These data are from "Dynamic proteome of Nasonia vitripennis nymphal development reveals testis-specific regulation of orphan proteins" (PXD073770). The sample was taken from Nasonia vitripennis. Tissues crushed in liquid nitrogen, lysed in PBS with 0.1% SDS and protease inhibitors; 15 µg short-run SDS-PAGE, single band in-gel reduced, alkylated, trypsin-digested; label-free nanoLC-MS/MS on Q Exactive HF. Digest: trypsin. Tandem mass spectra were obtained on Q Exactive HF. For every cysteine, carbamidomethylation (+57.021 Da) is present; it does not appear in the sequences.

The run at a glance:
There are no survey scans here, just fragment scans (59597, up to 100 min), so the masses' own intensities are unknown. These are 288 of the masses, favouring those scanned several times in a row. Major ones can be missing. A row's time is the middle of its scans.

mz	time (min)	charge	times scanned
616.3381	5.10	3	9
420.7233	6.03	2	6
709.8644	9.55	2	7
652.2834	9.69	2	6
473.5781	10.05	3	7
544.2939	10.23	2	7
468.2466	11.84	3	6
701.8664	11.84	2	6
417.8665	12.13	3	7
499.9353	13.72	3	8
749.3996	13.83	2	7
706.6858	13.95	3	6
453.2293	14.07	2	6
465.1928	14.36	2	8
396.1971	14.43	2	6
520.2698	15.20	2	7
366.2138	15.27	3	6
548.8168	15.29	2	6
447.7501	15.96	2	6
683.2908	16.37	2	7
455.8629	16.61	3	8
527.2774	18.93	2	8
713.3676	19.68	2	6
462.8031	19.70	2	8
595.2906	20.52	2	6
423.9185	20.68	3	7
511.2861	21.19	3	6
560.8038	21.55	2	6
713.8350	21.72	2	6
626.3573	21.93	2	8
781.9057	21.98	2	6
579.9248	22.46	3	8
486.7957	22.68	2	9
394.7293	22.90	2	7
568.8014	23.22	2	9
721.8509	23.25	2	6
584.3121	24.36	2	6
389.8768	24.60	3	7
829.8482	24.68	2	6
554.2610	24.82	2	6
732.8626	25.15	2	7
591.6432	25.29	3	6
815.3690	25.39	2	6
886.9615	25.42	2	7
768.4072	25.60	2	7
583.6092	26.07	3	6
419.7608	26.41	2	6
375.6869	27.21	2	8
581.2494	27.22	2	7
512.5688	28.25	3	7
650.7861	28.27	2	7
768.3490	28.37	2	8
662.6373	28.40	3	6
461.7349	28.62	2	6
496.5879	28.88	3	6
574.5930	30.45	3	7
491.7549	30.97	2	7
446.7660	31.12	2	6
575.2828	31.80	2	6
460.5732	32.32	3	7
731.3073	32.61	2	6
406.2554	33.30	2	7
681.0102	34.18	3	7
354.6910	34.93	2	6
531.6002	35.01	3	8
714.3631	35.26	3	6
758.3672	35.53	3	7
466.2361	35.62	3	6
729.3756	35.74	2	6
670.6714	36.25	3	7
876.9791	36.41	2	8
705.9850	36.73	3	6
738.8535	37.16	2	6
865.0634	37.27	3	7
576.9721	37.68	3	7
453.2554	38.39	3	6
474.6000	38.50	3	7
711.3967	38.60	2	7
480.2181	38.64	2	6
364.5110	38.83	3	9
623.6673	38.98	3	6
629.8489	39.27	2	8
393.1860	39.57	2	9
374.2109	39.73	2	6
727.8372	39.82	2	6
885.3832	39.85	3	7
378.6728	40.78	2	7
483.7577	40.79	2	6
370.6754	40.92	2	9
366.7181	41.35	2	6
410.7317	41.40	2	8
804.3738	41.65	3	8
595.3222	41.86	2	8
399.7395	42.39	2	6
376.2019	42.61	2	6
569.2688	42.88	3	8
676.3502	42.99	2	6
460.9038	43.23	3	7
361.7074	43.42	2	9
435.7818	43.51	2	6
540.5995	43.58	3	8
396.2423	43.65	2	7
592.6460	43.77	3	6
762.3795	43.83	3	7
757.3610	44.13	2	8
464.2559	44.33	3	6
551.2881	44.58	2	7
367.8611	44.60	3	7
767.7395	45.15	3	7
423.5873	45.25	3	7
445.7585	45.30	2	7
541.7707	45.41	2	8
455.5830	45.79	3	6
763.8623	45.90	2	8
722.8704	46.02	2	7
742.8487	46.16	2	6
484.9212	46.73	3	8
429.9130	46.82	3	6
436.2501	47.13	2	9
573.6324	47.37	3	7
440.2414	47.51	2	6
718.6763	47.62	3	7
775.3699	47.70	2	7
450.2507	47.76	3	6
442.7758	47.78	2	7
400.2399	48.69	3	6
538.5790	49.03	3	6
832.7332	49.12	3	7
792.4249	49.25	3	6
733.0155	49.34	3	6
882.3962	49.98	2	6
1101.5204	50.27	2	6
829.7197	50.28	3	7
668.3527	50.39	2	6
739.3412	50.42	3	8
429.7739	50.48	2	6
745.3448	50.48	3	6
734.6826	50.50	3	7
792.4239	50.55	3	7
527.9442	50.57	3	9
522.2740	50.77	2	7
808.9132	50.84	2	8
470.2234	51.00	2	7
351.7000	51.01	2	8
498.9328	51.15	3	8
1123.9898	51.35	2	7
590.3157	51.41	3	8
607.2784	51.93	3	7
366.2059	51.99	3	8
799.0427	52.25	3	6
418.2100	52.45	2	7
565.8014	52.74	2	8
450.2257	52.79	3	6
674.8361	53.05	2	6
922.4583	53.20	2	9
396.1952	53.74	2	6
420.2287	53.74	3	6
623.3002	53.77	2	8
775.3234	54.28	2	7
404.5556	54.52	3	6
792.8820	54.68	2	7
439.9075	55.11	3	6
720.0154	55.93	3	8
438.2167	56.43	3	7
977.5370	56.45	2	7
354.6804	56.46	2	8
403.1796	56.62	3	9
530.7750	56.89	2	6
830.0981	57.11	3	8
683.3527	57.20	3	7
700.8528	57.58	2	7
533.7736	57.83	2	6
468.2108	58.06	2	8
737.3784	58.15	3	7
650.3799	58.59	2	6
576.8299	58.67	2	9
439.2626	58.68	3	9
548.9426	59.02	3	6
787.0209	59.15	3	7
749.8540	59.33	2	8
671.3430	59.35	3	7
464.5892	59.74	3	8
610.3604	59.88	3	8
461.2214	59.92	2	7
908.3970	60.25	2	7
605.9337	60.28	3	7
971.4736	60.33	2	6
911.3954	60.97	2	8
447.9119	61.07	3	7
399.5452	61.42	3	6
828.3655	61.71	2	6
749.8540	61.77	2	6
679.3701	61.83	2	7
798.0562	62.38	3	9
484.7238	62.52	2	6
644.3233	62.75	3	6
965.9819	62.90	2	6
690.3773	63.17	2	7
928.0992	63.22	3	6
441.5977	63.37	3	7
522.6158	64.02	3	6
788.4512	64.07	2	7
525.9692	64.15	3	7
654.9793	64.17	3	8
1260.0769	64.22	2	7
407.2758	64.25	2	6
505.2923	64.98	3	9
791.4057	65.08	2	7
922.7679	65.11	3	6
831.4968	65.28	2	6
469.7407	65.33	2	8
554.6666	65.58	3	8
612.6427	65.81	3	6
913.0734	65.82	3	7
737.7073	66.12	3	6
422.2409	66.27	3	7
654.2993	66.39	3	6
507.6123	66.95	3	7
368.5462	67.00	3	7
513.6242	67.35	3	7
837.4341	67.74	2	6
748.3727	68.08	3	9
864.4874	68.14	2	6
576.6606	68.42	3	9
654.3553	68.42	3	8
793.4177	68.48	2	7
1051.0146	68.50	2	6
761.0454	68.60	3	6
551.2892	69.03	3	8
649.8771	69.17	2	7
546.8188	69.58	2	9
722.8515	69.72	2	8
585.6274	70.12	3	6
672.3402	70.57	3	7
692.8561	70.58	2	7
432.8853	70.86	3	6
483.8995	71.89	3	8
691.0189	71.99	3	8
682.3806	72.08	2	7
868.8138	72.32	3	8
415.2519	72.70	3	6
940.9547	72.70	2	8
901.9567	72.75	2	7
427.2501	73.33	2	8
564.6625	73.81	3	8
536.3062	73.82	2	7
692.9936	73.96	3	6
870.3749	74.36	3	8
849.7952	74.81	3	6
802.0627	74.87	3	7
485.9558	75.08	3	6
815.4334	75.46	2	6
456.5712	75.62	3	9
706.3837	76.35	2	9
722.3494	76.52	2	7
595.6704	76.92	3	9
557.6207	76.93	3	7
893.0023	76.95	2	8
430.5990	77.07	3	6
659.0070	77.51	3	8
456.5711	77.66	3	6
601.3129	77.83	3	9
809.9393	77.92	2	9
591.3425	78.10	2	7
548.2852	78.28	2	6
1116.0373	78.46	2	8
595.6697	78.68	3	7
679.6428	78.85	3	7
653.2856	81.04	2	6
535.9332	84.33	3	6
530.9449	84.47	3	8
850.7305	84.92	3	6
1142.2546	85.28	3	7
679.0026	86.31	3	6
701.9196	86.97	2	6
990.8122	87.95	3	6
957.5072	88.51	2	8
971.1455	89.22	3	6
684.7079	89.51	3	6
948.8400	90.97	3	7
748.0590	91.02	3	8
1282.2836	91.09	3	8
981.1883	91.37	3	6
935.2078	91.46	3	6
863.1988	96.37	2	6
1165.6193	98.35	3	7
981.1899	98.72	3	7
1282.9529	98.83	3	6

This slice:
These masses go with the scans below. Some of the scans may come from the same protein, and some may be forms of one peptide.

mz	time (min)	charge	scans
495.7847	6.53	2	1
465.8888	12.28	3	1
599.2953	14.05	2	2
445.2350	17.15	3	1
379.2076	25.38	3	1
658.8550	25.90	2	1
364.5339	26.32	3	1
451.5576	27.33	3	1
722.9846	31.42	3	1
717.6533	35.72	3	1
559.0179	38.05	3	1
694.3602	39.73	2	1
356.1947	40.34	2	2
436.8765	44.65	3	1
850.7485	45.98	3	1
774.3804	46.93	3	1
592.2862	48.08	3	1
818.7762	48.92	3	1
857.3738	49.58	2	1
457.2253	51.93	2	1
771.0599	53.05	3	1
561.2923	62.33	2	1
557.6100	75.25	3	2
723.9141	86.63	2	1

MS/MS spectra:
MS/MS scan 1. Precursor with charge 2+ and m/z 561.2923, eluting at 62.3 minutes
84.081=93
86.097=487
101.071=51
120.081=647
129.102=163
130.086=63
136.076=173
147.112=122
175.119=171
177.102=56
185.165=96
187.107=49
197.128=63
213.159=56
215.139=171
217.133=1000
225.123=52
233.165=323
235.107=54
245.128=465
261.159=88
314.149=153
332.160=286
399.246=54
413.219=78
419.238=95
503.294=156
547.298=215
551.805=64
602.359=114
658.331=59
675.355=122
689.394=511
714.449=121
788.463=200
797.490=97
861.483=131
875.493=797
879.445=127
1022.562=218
Peak labels: 86.10 (imm. L/I); 101.07 (imm. Q); 120.08 (imm. F); 175.12 (y1); 215.14 (a2); 225.12 (b2-H2O); 419.24 (y3); 547.30 (y5); 658.33 (y6-NH3); 675.36 (y6); 879.45 (y8)
Best hit: ELGFQGAPFR [confident]
From: FACT complex subunit (A0A7M7HCE0)

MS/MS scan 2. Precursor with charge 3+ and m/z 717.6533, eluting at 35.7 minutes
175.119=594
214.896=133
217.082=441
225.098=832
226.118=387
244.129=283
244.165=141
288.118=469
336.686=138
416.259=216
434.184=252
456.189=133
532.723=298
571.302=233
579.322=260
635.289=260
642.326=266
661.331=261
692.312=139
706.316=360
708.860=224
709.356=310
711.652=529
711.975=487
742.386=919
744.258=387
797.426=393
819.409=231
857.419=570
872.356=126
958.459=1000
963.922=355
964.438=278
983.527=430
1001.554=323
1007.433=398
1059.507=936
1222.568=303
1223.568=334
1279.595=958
Peak labels: 175.12 (y1); 217.08 (internal SE); 225.10 (b2); 244.13 (internal DK); 416.26 (y3); 456.19 (b9-H2O++); 579.32 (y4); 711.65 (prec-H2O+++); 711.98 (prec-NH3+++); 742.39 (y5); 744.26 (b7); 857.42 (y6); 872.36 (b8); 958.46 (y7); 963.92 (y16++); 1007.43 (y17++); 1059.51 (y8); 1222.57 (y9); 1223.57 (y9 iso1); 1279.60 (y10)
Best hit: HSGMSEDKGYTTDYYLQR [confident]
From: Uncharacterized protein (A0A7M7QMN3)

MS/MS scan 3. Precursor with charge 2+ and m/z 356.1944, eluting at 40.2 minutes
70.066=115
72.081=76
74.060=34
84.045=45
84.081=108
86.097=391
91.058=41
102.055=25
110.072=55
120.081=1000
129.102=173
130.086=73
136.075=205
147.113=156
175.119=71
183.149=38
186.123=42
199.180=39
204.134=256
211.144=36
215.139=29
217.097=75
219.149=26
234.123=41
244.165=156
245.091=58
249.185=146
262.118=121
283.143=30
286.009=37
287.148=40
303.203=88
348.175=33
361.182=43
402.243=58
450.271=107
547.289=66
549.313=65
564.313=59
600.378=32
Peak labels: none made
Best hit: no reliable match

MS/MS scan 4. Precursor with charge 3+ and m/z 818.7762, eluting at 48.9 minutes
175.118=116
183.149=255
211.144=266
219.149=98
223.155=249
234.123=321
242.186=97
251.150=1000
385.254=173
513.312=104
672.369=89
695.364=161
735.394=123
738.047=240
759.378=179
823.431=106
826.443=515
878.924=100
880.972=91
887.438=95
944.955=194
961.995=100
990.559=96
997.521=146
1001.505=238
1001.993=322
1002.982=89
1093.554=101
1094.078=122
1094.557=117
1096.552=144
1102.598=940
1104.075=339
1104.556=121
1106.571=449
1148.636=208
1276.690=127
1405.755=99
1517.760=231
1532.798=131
Peak labels: 175.12 (y1); 183.15 (internal PL-CO); 211.14 (internal PL); 223.16 (a2); 251.15 (b2); 385.25 (y3); 513.31 (y4); 672.37 (internal PLAYQV); 735.39 (y19+++); 823.43 (b7); 962.00 (y16++); 990.56 (y8); 997.52 (y17++); 1094.08 (y19-NH3++); 1102.60 (y19++); 1148.64 (y10); 1276.69 (y11); 1532.80 (y13)
Best hit: IHPLAYQVQQQSATTFKQPLR [confident]
From: Casein kinase II subunit beta (100118343, A0A7M7QVA1)

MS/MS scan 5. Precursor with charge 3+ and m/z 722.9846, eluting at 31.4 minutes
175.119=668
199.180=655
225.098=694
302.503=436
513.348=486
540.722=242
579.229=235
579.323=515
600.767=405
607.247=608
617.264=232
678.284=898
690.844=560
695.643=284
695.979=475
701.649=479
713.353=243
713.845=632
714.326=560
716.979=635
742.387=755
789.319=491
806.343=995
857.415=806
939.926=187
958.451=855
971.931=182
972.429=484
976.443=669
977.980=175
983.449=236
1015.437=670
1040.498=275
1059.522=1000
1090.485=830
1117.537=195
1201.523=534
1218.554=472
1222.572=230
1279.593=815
Against scan 2, the neutral mass is about 15.99 Da heavier. Recurring here: that scan's b2, y1, y4, y5, y6, y9 and y10. Moved by the same mass, divided by the ion's charge: scan 2's y16++ to 971.93, y17++ to 1015.44.
Peak labels: 175.12 (y1); 225.10 (b2); 579.32 (y4); 701.65 (prec-CH4SO+++); 716.98 (prec-H2O+++); 742.39 (y5); 857.42 (y6); 939.93 (y16-CH4SO++); 971.93 (y16++); 983.45 (y17-CH4SO++); 1015.44 (y17++); 1222.57 (y9); 1279.59 (y10)
Best hit: HSGM(+15.99)SEDKGYTTDYYLQR [confident]
From: Uncharacterized protein (A0A7M7QMN3)
Probably co-isolated: LLQNGIQAGGCGEK [z=2] - 607.25 (y6); 678.28 (y7); 806.34 (y8); 1218.55 (y12)

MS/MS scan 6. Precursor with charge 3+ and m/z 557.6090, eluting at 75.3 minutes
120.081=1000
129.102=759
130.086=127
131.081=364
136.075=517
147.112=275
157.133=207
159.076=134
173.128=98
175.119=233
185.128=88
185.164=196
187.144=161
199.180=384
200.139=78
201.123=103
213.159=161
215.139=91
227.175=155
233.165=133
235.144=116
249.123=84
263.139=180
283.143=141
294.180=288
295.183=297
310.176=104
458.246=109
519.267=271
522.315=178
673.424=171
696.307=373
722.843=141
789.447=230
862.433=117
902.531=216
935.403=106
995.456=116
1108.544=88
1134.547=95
Peak labels: 129.10 (y1-H2O); 130.09 (y1-NH3); 131.08 (y3++); 136.08 (imm. Y); 147.11 (y1); 215.14 (a2); 310.18 (y6++)
Best hit: EIESATEGAYTTRGGK at M+1 [unlikely]; alternatively AWAASRCGLRACYK at M+1 [unlikely]
From: receptor protein-tyrosine kinase (100122986, A0A7M7HCQ0), if the peptide is right

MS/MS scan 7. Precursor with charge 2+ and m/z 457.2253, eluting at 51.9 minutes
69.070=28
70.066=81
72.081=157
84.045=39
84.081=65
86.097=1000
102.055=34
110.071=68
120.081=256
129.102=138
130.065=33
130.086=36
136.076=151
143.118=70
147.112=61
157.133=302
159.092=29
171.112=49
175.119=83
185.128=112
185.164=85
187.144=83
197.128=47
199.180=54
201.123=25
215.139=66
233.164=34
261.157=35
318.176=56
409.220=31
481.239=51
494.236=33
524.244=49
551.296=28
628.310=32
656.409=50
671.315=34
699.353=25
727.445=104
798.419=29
Peak labels: 84.05 (imm. E-H2O); 86.10 (imm. L/I); 102.06 (a1); 120.08 (imm. F); 136.08 (imm. Y); 175.12 (y1); 215.14 (a2); 409.22 (y3); 524.24 (y4); 671.32 (y5)
Best hit: ELFDAYR [likely]
From: Pre-rRNA-processing protein TSR1 homolog (A0A7M7G6W9), if the peptide is right
Probably co-isolated: IGLFYGNK [z=2] - 147.11 (y1); 171.11 (b2); 261.16 (y2); 318.18 (y3); 481.24 (y4); 628.31 (y5); 798.42 (y7)

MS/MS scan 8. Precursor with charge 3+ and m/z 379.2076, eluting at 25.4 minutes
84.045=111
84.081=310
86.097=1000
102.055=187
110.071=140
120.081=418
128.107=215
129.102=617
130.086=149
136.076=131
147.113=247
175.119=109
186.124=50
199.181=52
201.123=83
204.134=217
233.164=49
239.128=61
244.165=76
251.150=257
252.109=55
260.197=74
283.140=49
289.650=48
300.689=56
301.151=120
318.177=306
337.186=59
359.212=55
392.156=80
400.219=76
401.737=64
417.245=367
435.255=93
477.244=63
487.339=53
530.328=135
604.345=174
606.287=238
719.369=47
Peak labels: 84.05 (imm. E-H2O); 84.08 (imm. K-NH3); 86.10 (imm. L/I); 102.06 (imm. E); 110.07 (imm. H); 129.10 (y1-H2O); 130.09 (y1-NH3); 147.11 (y1); 186.12 (y2-H2O); 204.13 (y2); 239.13 (b4++); 251.15 (b2); 301.15 (y3-NH3); 318.18 (y3); 400.22 (y4-NH3); 417.25 (y4); 477.24 (b4); 530.33 (y5); 606.29 (b5); 719.37 (b6)
Best hit: LHEPEIVNGK [confident]
From: Uncharacterized protein (A0A7M7QMN3)

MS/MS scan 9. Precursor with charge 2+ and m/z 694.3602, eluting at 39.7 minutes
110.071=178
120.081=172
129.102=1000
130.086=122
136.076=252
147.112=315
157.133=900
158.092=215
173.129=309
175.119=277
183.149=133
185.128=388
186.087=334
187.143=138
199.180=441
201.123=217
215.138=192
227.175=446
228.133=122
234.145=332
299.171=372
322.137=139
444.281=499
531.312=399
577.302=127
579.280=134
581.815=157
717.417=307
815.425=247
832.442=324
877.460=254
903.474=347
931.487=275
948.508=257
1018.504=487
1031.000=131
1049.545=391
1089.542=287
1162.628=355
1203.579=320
Peak labels: 129.10 (y1-H2O); 130.09 (y1-NH3); 147.11 (y1); 157.13 (a2); 158.09 (internal NA-CO); 173.13 (internal IS-CO); 185.13 (b2); 186.09 (internal NA); 201.12 (internal IS); 228.13 (internal IN); 234.15 (y2); 299.17 (b3); 444.28 (y4); 531.31 (y5); 717.42 (y7); 832.44 (y8); 903.47 (y9); 1018.50 (y10); 1089.54 (y11); 1203.58 (y12)
Best hit: AINADADSVSPISK [confident]
From: Uncharacterized protein (A0A7M7QMN3)

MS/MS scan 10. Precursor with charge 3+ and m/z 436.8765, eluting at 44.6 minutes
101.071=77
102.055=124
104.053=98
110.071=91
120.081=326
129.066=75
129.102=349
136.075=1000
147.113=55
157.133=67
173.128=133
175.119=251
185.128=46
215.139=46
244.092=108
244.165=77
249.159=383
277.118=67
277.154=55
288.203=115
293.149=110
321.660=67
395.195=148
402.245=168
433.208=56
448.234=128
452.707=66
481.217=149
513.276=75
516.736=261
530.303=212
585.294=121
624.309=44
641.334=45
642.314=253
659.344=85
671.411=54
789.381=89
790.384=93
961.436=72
Peak labels: 101.07 (internal AG-CO); 110.07 (imm. H); 120.08 (imm. F); 129.07 (internal AG); 136.08 (imm. Y); 157.13 (internal LA-CO); 175.12 (y1); 185.13 (internal LA); 244.09 (internal AGD); 249.16 (a2); 277.15 (b2); 288.20 (y2); 293.15 (y4++); 321.66 (y5++); 395.20 (y6++); 448.23 (y3); 452.71 (y7++); 481.22 (y8++); 516.74 (y9++); 585.29 (y4); 642.31 (y5); 789.38 (y6); 961.44 (y8)
Best hit: YLAGDFGHCLR [confident]
From: Casein kinase II subunit beta (100118343, A0A7M7QVA1)
Probably co-isolated: IKFEMEQNLR [z=3] - 402.25 (y3); 530.30 (y4); 659.34 (y5); 790.38 (y6)

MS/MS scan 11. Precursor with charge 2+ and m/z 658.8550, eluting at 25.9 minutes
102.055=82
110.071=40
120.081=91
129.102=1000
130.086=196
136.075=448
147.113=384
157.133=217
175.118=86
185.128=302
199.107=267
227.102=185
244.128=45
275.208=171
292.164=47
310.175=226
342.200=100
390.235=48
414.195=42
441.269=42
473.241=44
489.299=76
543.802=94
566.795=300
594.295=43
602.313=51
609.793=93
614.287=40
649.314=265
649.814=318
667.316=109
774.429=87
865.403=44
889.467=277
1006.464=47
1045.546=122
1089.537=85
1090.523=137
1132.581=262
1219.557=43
Peak labels: 129.10 (y1-H2O); 130.09 (y1-NH3); 147.11 (y1); 157.13 (a2); 185.13 (b2); 244.13 (internal SGV); 275.21 (y2); 390.24 (y3); 489.30 (y4); 566.80 (y11++); 602.31 (y12++); 774.43 (y7); 889.47 (y8); 1045.55 (y10); 1132.58 (y11)
Best hit: LASGVDDAVVDKK [confident]
From: FACT complex subunit (A0A7M7HCE0)

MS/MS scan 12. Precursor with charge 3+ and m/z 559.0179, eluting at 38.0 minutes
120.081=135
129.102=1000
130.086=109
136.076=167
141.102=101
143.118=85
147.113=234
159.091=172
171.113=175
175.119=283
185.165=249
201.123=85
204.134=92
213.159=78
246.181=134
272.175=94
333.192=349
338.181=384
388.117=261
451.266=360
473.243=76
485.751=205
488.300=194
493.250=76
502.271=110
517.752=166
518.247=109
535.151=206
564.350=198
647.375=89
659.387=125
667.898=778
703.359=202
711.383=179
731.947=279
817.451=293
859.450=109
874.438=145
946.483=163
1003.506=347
Peak labels: 129.10 (y1-H2O); 130.09 (y1-NH3); 147.11 (y1); 185.17 (a2); 204.13 (y2); 213.16 (b2); 488.30 (y14+++); 659.39 (y13-NH3++); 667.90 (y13++); 731.95 (y14++)
Best hit: IVKPNIVRPVALGNGK [probable]
From: Uncharacterized protein (A0A7M7QMN3)
Probably co-isolated: IGSGVDNIDVK [z=2] - 171.11 (b2); 246.18 (y2); 703.36 (y6); 859.45 (y8); 946.48 (y9); 1003.51 (y10)

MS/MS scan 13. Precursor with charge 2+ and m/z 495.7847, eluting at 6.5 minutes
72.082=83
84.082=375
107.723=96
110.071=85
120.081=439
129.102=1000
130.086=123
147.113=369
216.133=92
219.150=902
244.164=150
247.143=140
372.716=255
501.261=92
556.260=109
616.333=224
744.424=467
Peak labels: 72.08 (imm. V); 84.08 (imm. K-NH3); 120.08 (imm. F); 129.10 (y1-H2O); 130.09 (y1-NH3); 147.11 (y1); 219.15 (a2); 244.16 (y2); 247.14 (b2); 372.72 (y6++); 616.33 (y5); 744.42 (y6)
Best hit: FVKDEKPK [probable]
From: FACT complex subunit (A0A7M7HCE0)

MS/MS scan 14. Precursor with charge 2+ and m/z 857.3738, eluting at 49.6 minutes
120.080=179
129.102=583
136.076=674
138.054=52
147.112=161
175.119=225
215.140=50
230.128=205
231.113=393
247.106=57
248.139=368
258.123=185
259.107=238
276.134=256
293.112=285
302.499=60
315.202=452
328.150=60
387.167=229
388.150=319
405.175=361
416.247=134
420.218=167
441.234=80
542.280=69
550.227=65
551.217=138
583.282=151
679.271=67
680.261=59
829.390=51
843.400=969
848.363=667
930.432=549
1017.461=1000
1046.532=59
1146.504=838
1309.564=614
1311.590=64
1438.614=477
Peak labels: 120.08 (imm. F); 136.08 (imm. Y); 175.12 (y1); 248.14 (a2); 258.12 (b2-H2O); 259.11 (b2-NH3); 276.13 (b2); 293.11 (internal EY); 387.17 (b3-H2O); 388.15 (b3-NH3); 405.18 (b3); 420.22 (y4); 550.23 (b4-H2O); 551.22 (b4-NH3); 583.28 (y5); 679.27 (b5-H2O); 680.26 (b5-NH3); 843.40 (y7); 848.36 (prec-H2O++); 930.43 (y8); 1017.46 (y9); 1146.50 (y10); 1309.56 (y11); 1438.61 (y12)
Best hit: QFEYESSPYYSSAR [confident]
From: Probable methylcrotonoyl-CoA carboxylase beta chain, mitochondrial (A0A7M7T7Z9)

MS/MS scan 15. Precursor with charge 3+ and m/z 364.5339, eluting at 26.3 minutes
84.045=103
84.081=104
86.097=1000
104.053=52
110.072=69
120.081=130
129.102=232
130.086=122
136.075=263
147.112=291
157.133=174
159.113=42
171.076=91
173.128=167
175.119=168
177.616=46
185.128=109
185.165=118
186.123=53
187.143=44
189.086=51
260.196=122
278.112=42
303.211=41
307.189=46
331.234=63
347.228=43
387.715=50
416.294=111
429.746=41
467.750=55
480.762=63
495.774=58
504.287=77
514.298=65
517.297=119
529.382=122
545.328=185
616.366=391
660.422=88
Peak labels: 84.08 (imm. K-NH3); 86.10 (imm. L/I); 104.05 (imm. M); 175.12 (y1); 189.09 (a2); 303.21 (y2); 416.29 (y3); 429.75 (y7-NH3++); 495.77 (y8++); 529.38 (y4); 660.42 (y5)
Best hit: TDNTMLLKR [confident]
From: Uncharacterized protein (A0A7M7QMN3)

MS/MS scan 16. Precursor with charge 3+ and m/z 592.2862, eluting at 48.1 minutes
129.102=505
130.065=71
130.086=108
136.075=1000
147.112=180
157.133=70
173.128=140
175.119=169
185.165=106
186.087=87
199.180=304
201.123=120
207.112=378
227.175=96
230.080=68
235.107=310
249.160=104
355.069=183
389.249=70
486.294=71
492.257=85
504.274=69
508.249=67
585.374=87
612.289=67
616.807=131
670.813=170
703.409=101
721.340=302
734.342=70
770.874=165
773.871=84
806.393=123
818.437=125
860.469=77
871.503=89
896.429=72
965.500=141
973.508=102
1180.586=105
Peak labels: 136.08 (imm. Y); 173.13 (internal VT-CO); 175.12 (y1); 201.12 (internal VT); 207.11 (a2); 235.11 (b2); 389.25 (y3); 504.27 (y4); 670.81 (y11++); 703.41 (y6); 721.34 (y12++); 770.87 (y13++); 806.39 (y14++); 818.44 (y7); 965.50 (y8); 1180.59 (y10)
Best hit: YAVTCSQFDAKDLTR [confident]
From: Uncharacterized protein (A0A7M7QMN3)

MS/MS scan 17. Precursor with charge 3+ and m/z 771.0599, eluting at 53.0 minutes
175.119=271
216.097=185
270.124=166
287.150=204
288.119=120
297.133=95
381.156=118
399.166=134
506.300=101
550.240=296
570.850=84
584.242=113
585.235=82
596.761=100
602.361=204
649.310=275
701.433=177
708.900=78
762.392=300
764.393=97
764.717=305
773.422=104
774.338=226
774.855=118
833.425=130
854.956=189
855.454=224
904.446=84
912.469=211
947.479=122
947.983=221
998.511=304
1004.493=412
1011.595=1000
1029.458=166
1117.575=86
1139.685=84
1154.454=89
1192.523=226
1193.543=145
Peak labels: 175.12 (y1); 287.15 (a2); 288.12 (internal TAD); 297.13 (b2-H2O); 399.17 (b3-NH3); 506.30 (y9++); 584.24 (b5-H2O); 585.24 (b5-NH3); 602.36 (y5); 701.43 (y6); 708.90 (y12++); 764.72 (prec-H2O+++); 773.42 (y13++); 854.96 (y14++); 855.45 (y14++ iso1); 912.47 (y15++); 947.98 (y16++); 998.51 (y17++); 1011.60 (y9); 1139.69 (y10); 1154.45 (b9-NH3)
Best hit: QWTADYENYKPNVVAIKDR at M+1 [confident]
From: Uncharacterized protein (A0A7M7QMN3)

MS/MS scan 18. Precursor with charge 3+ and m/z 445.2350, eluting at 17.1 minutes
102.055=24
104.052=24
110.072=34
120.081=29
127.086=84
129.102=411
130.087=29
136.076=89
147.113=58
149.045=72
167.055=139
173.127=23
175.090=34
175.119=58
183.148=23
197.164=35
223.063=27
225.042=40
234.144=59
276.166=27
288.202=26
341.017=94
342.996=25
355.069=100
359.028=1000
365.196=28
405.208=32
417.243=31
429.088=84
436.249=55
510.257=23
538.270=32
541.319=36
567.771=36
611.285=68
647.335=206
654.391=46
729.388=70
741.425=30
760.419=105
Peak labels: 104.05 (imm. M); 129.10 (y1-H2O); 130.09 (y1-NH3); 147.11 (y1); 234.14 (y2); 510.26 (y9++)
Best hit: RTGNSDMPIKSK [likely]
From: Pre-rRNA-processing protein TSR1 homolog (A0A7M7G6W9), if the peptide is right

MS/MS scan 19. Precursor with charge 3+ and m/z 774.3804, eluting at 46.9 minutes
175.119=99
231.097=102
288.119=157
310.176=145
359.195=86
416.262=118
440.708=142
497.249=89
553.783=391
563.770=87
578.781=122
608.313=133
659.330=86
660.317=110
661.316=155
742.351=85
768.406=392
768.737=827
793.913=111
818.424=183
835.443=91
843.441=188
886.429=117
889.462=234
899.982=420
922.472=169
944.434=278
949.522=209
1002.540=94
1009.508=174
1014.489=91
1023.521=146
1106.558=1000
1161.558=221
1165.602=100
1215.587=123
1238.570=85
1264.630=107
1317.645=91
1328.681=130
Peak labels: 175.12 (y1); 359.20 (internal TKE); 553.78 (y10++); 563.77 (b11-H2O++); 608.31 (y5); 661.32 (b6); 818.42 (y7-NH3); 835.44 (y7); 886.43 (y17-H2O++); 922.47 (y8); 944.43 (b9); 1009.51 (y9); 1106.56 (y10); 1215.59 (b12); 1264.63 (y12)
Best hit: STNTKEPGEISAPSSNLNTAFR [probable]
From: FACT complex subunit (A0A7M7HCE0)

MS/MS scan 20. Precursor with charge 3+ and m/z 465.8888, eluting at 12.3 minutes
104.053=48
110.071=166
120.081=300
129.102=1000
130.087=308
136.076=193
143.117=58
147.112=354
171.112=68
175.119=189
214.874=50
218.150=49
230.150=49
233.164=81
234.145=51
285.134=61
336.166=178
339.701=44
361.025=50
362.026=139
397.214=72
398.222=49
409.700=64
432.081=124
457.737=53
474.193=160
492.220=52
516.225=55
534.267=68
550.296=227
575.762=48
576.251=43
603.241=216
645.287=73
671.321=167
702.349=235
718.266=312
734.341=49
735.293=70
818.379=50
Peak labels: 120.08 (imm. F); 129.10 (y1-H2O); 130.09 (y1-NH3); 147.11 (y1); 218.15 (y2); 339.70 (y6++); 397.21 (y7++); 474.19 (b4); 516.23 (b9++); 550.30 (y5); 603.24 (b5); 718.27 (b6)
Best hit: DRSDEDKANFAK [confident]
From: FACT complex subunit (A0A7M7HCE0)

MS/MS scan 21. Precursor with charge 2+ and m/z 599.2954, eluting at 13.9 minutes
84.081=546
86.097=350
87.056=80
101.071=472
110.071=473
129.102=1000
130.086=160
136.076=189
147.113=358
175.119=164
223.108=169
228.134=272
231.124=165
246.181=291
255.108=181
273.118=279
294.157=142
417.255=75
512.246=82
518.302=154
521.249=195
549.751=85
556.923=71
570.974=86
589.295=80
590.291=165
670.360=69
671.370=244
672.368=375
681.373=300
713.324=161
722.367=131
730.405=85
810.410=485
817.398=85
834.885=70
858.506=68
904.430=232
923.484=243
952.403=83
Peak labels: 84.08 (imm. K-NH3); 86.10 (imm. L/I); 87.06 (imm. N); 110.07 (imm. H); 129.10 (a2); 130.09 (y1-NH3); 147.11 (y1); 228.13 (internal LGG); 246.18 (y2); 294.16 (b3); 512.25 (y10-H2O++); 521.25 (y10++); 589.30 (y6); 590.29 (prec-H2O++); 817.40 (y8); 904.43 (y9); 952.40 (b10)
Best hit: VGHSDLGGNDVK [confident]
From: Uncharacterized protein (A0A7M7GLF6)

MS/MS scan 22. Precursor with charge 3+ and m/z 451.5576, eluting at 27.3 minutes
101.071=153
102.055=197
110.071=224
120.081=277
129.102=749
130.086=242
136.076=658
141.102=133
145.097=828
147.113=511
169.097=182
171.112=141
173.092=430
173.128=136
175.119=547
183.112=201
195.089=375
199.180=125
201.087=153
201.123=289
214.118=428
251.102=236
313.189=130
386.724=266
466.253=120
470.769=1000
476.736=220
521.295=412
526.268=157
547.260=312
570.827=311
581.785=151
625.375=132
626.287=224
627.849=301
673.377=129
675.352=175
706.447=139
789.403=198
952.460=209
Peak labels: 102.06 (imm. E); 136.08 (imm. Y); 145.10 (a2); 173.09 (b2); 175.12 (y1); 476.74 (y7++); 526.27 (y8++); 547.26 (y4); 581.79 (y9-H2O++); 675.35 (y5); 789.40 (y6); 952.46 (y7)
Best hit: TAEVYNKGWER [confident]
From: Uncharacterized protein (A0A7M7QMN3)

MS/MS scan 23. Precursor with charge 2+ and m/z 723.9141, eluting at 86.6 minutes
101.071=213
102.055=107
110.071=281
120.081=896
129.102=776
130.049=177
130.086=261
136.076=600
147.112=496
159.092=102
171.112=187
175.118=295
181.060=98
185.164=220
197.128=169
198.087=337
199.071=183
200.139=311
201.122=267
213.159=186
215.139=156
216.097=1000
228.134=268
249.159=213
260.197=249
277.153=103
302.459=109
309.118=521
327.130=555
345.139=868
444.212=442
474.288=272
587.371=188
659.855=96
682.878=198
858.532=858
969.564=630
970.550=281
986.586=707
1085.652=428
Peak labels: none made
Best hit: unidentified

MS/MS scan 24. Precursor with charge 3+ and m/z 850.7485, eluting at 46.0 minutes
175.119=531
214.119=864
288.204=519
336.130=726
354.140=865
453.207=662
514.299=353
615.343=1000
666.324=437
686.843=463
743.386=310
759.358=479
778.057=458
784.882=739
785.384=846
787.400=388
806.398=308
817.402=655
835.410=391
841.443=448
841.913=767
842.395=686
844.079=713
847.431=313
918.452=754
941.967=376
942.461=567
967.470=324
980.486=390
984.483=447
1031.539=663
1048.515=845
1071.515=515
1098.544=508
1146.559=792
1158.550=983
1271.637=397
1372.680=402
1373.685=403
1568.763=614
Peak labels: none made
Best hit: no reliable match

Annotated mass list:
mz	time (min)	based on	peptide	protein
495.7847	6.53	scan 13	FVKDEKPK	FACT complex subunit (A0A7M7HCE0)
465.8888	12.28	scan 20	DRSDEDKANFAK	FACT complex subunit (A0A7M7HCE0)
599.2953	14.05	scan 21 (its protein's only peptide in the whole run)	VGHSDLGGNDVK	Uncharacterized protein (A0A7M7GLF6) (rests on one peptide)
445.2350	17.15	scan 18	RTGNSDMPIKSK (uncertain)	Pre-rRNA-processing protein TSR1 homolog (A0A7M7G6W9), if the peptide is right
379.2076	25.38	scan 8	LHEPEIVNGK	Uncharacterized protein (A0A7M7QMN3)
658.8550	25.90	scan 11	LASGVDDAVVDKK	FACT complex subunit (A0A7M7HCE0)
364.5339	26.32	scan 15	TDNTMLLKR	Uncharacterized protein (A0A7M7QMN3)
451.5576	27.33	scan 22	TAEVYNKGWER	Uncharacterized protein (A0A7M7QMN3)
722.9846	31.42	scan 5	HSGM(+15.99)SEDKGYTTDYYLQR	Uncharacterized protein (A0A7M7QMN3)
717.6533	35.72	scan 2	HSGMSEDKGYTTDYYLQR	Uncharacterized protein (A0A7M7QMN3)
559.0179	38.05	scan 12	IVKPNIVRPVALGNGK	Uncharacterized protein (A0A7M7QMN3)
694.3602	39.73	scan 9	AINADADSVSPISK	Uncharacterized protein (A0A7M7QMN3)
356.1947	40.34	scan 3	not assigned	-
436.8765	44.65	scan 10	YLAGDFGHCLR	Casein kinase II subunit beta (A0A7M7QVA1)
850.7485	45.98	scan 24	not assigned	-
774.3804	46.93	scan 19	STNTKEPGEISAPSSNLNTAFR	FACT complex subunit (A0A7M7HCE0)
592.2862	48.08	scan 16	YAVTCSQFDAKDLTR	Uncharacterized protein (A0A7M7QMN3)
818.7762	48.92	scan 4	IHPLAYQVQQQSATTFKQPLR	Casein kinase II subunit beta (A0A7M7QVA1)
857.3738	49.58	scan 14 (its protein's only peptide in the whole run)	QFEYESSPYYSSAR	Probable methylcrotonoyl-CoA carboxylase beta chain, mitochondrial (A0A7M7T7Z9) (rests on one peptide)
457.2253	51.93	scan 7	ELFDAYR (uncertain)	Pre-rRNA-processing protein TSR1 homolog (A0A7M7G6W9), if the peptide is right
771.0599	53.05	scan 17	QWTADYENYKPNVVAIKDR at M+1	Uncharacterized protein (A0A7M7QMN3)
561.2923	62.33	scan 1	ELGFQGAPFR	FACT complex subunit (A0A7M7HCE0)
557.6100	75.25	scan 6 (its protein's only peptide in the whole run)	EIESATEGAYTTRGGK at M+1 (only a guess)	receptor protein-tyrosine kinase (A0A7M7HCQ0), if the peptide is right (rests on one peptide)
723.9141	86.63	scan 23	not assigned	-

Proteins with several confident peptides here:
- Scans 1, 11, 13, 19 and 20: 5 peptides of FACT complex subunit (A0A7M7HCE0). These scans cover residues 112-123, 220-232, 335-342, 607-628 and 807-816 of its 1138 residues.
- Scans 2, 5, 8, 9, 12, 15, 16, 17 and 22: 8 peptides of Uncharacterized protein (A0A7M7QMN3). These scans cover residues 23-55, 88-103, 142-152, 232-240, 290-304, 310-319 and 344-361 of its 424 residues.
- Scans 4 and 10: 2 peptides of Casein kinase II subunit beta (100118343, A0A7M7QVA1). These scans cover residues 246-256 and 337-357 of its 366 residues.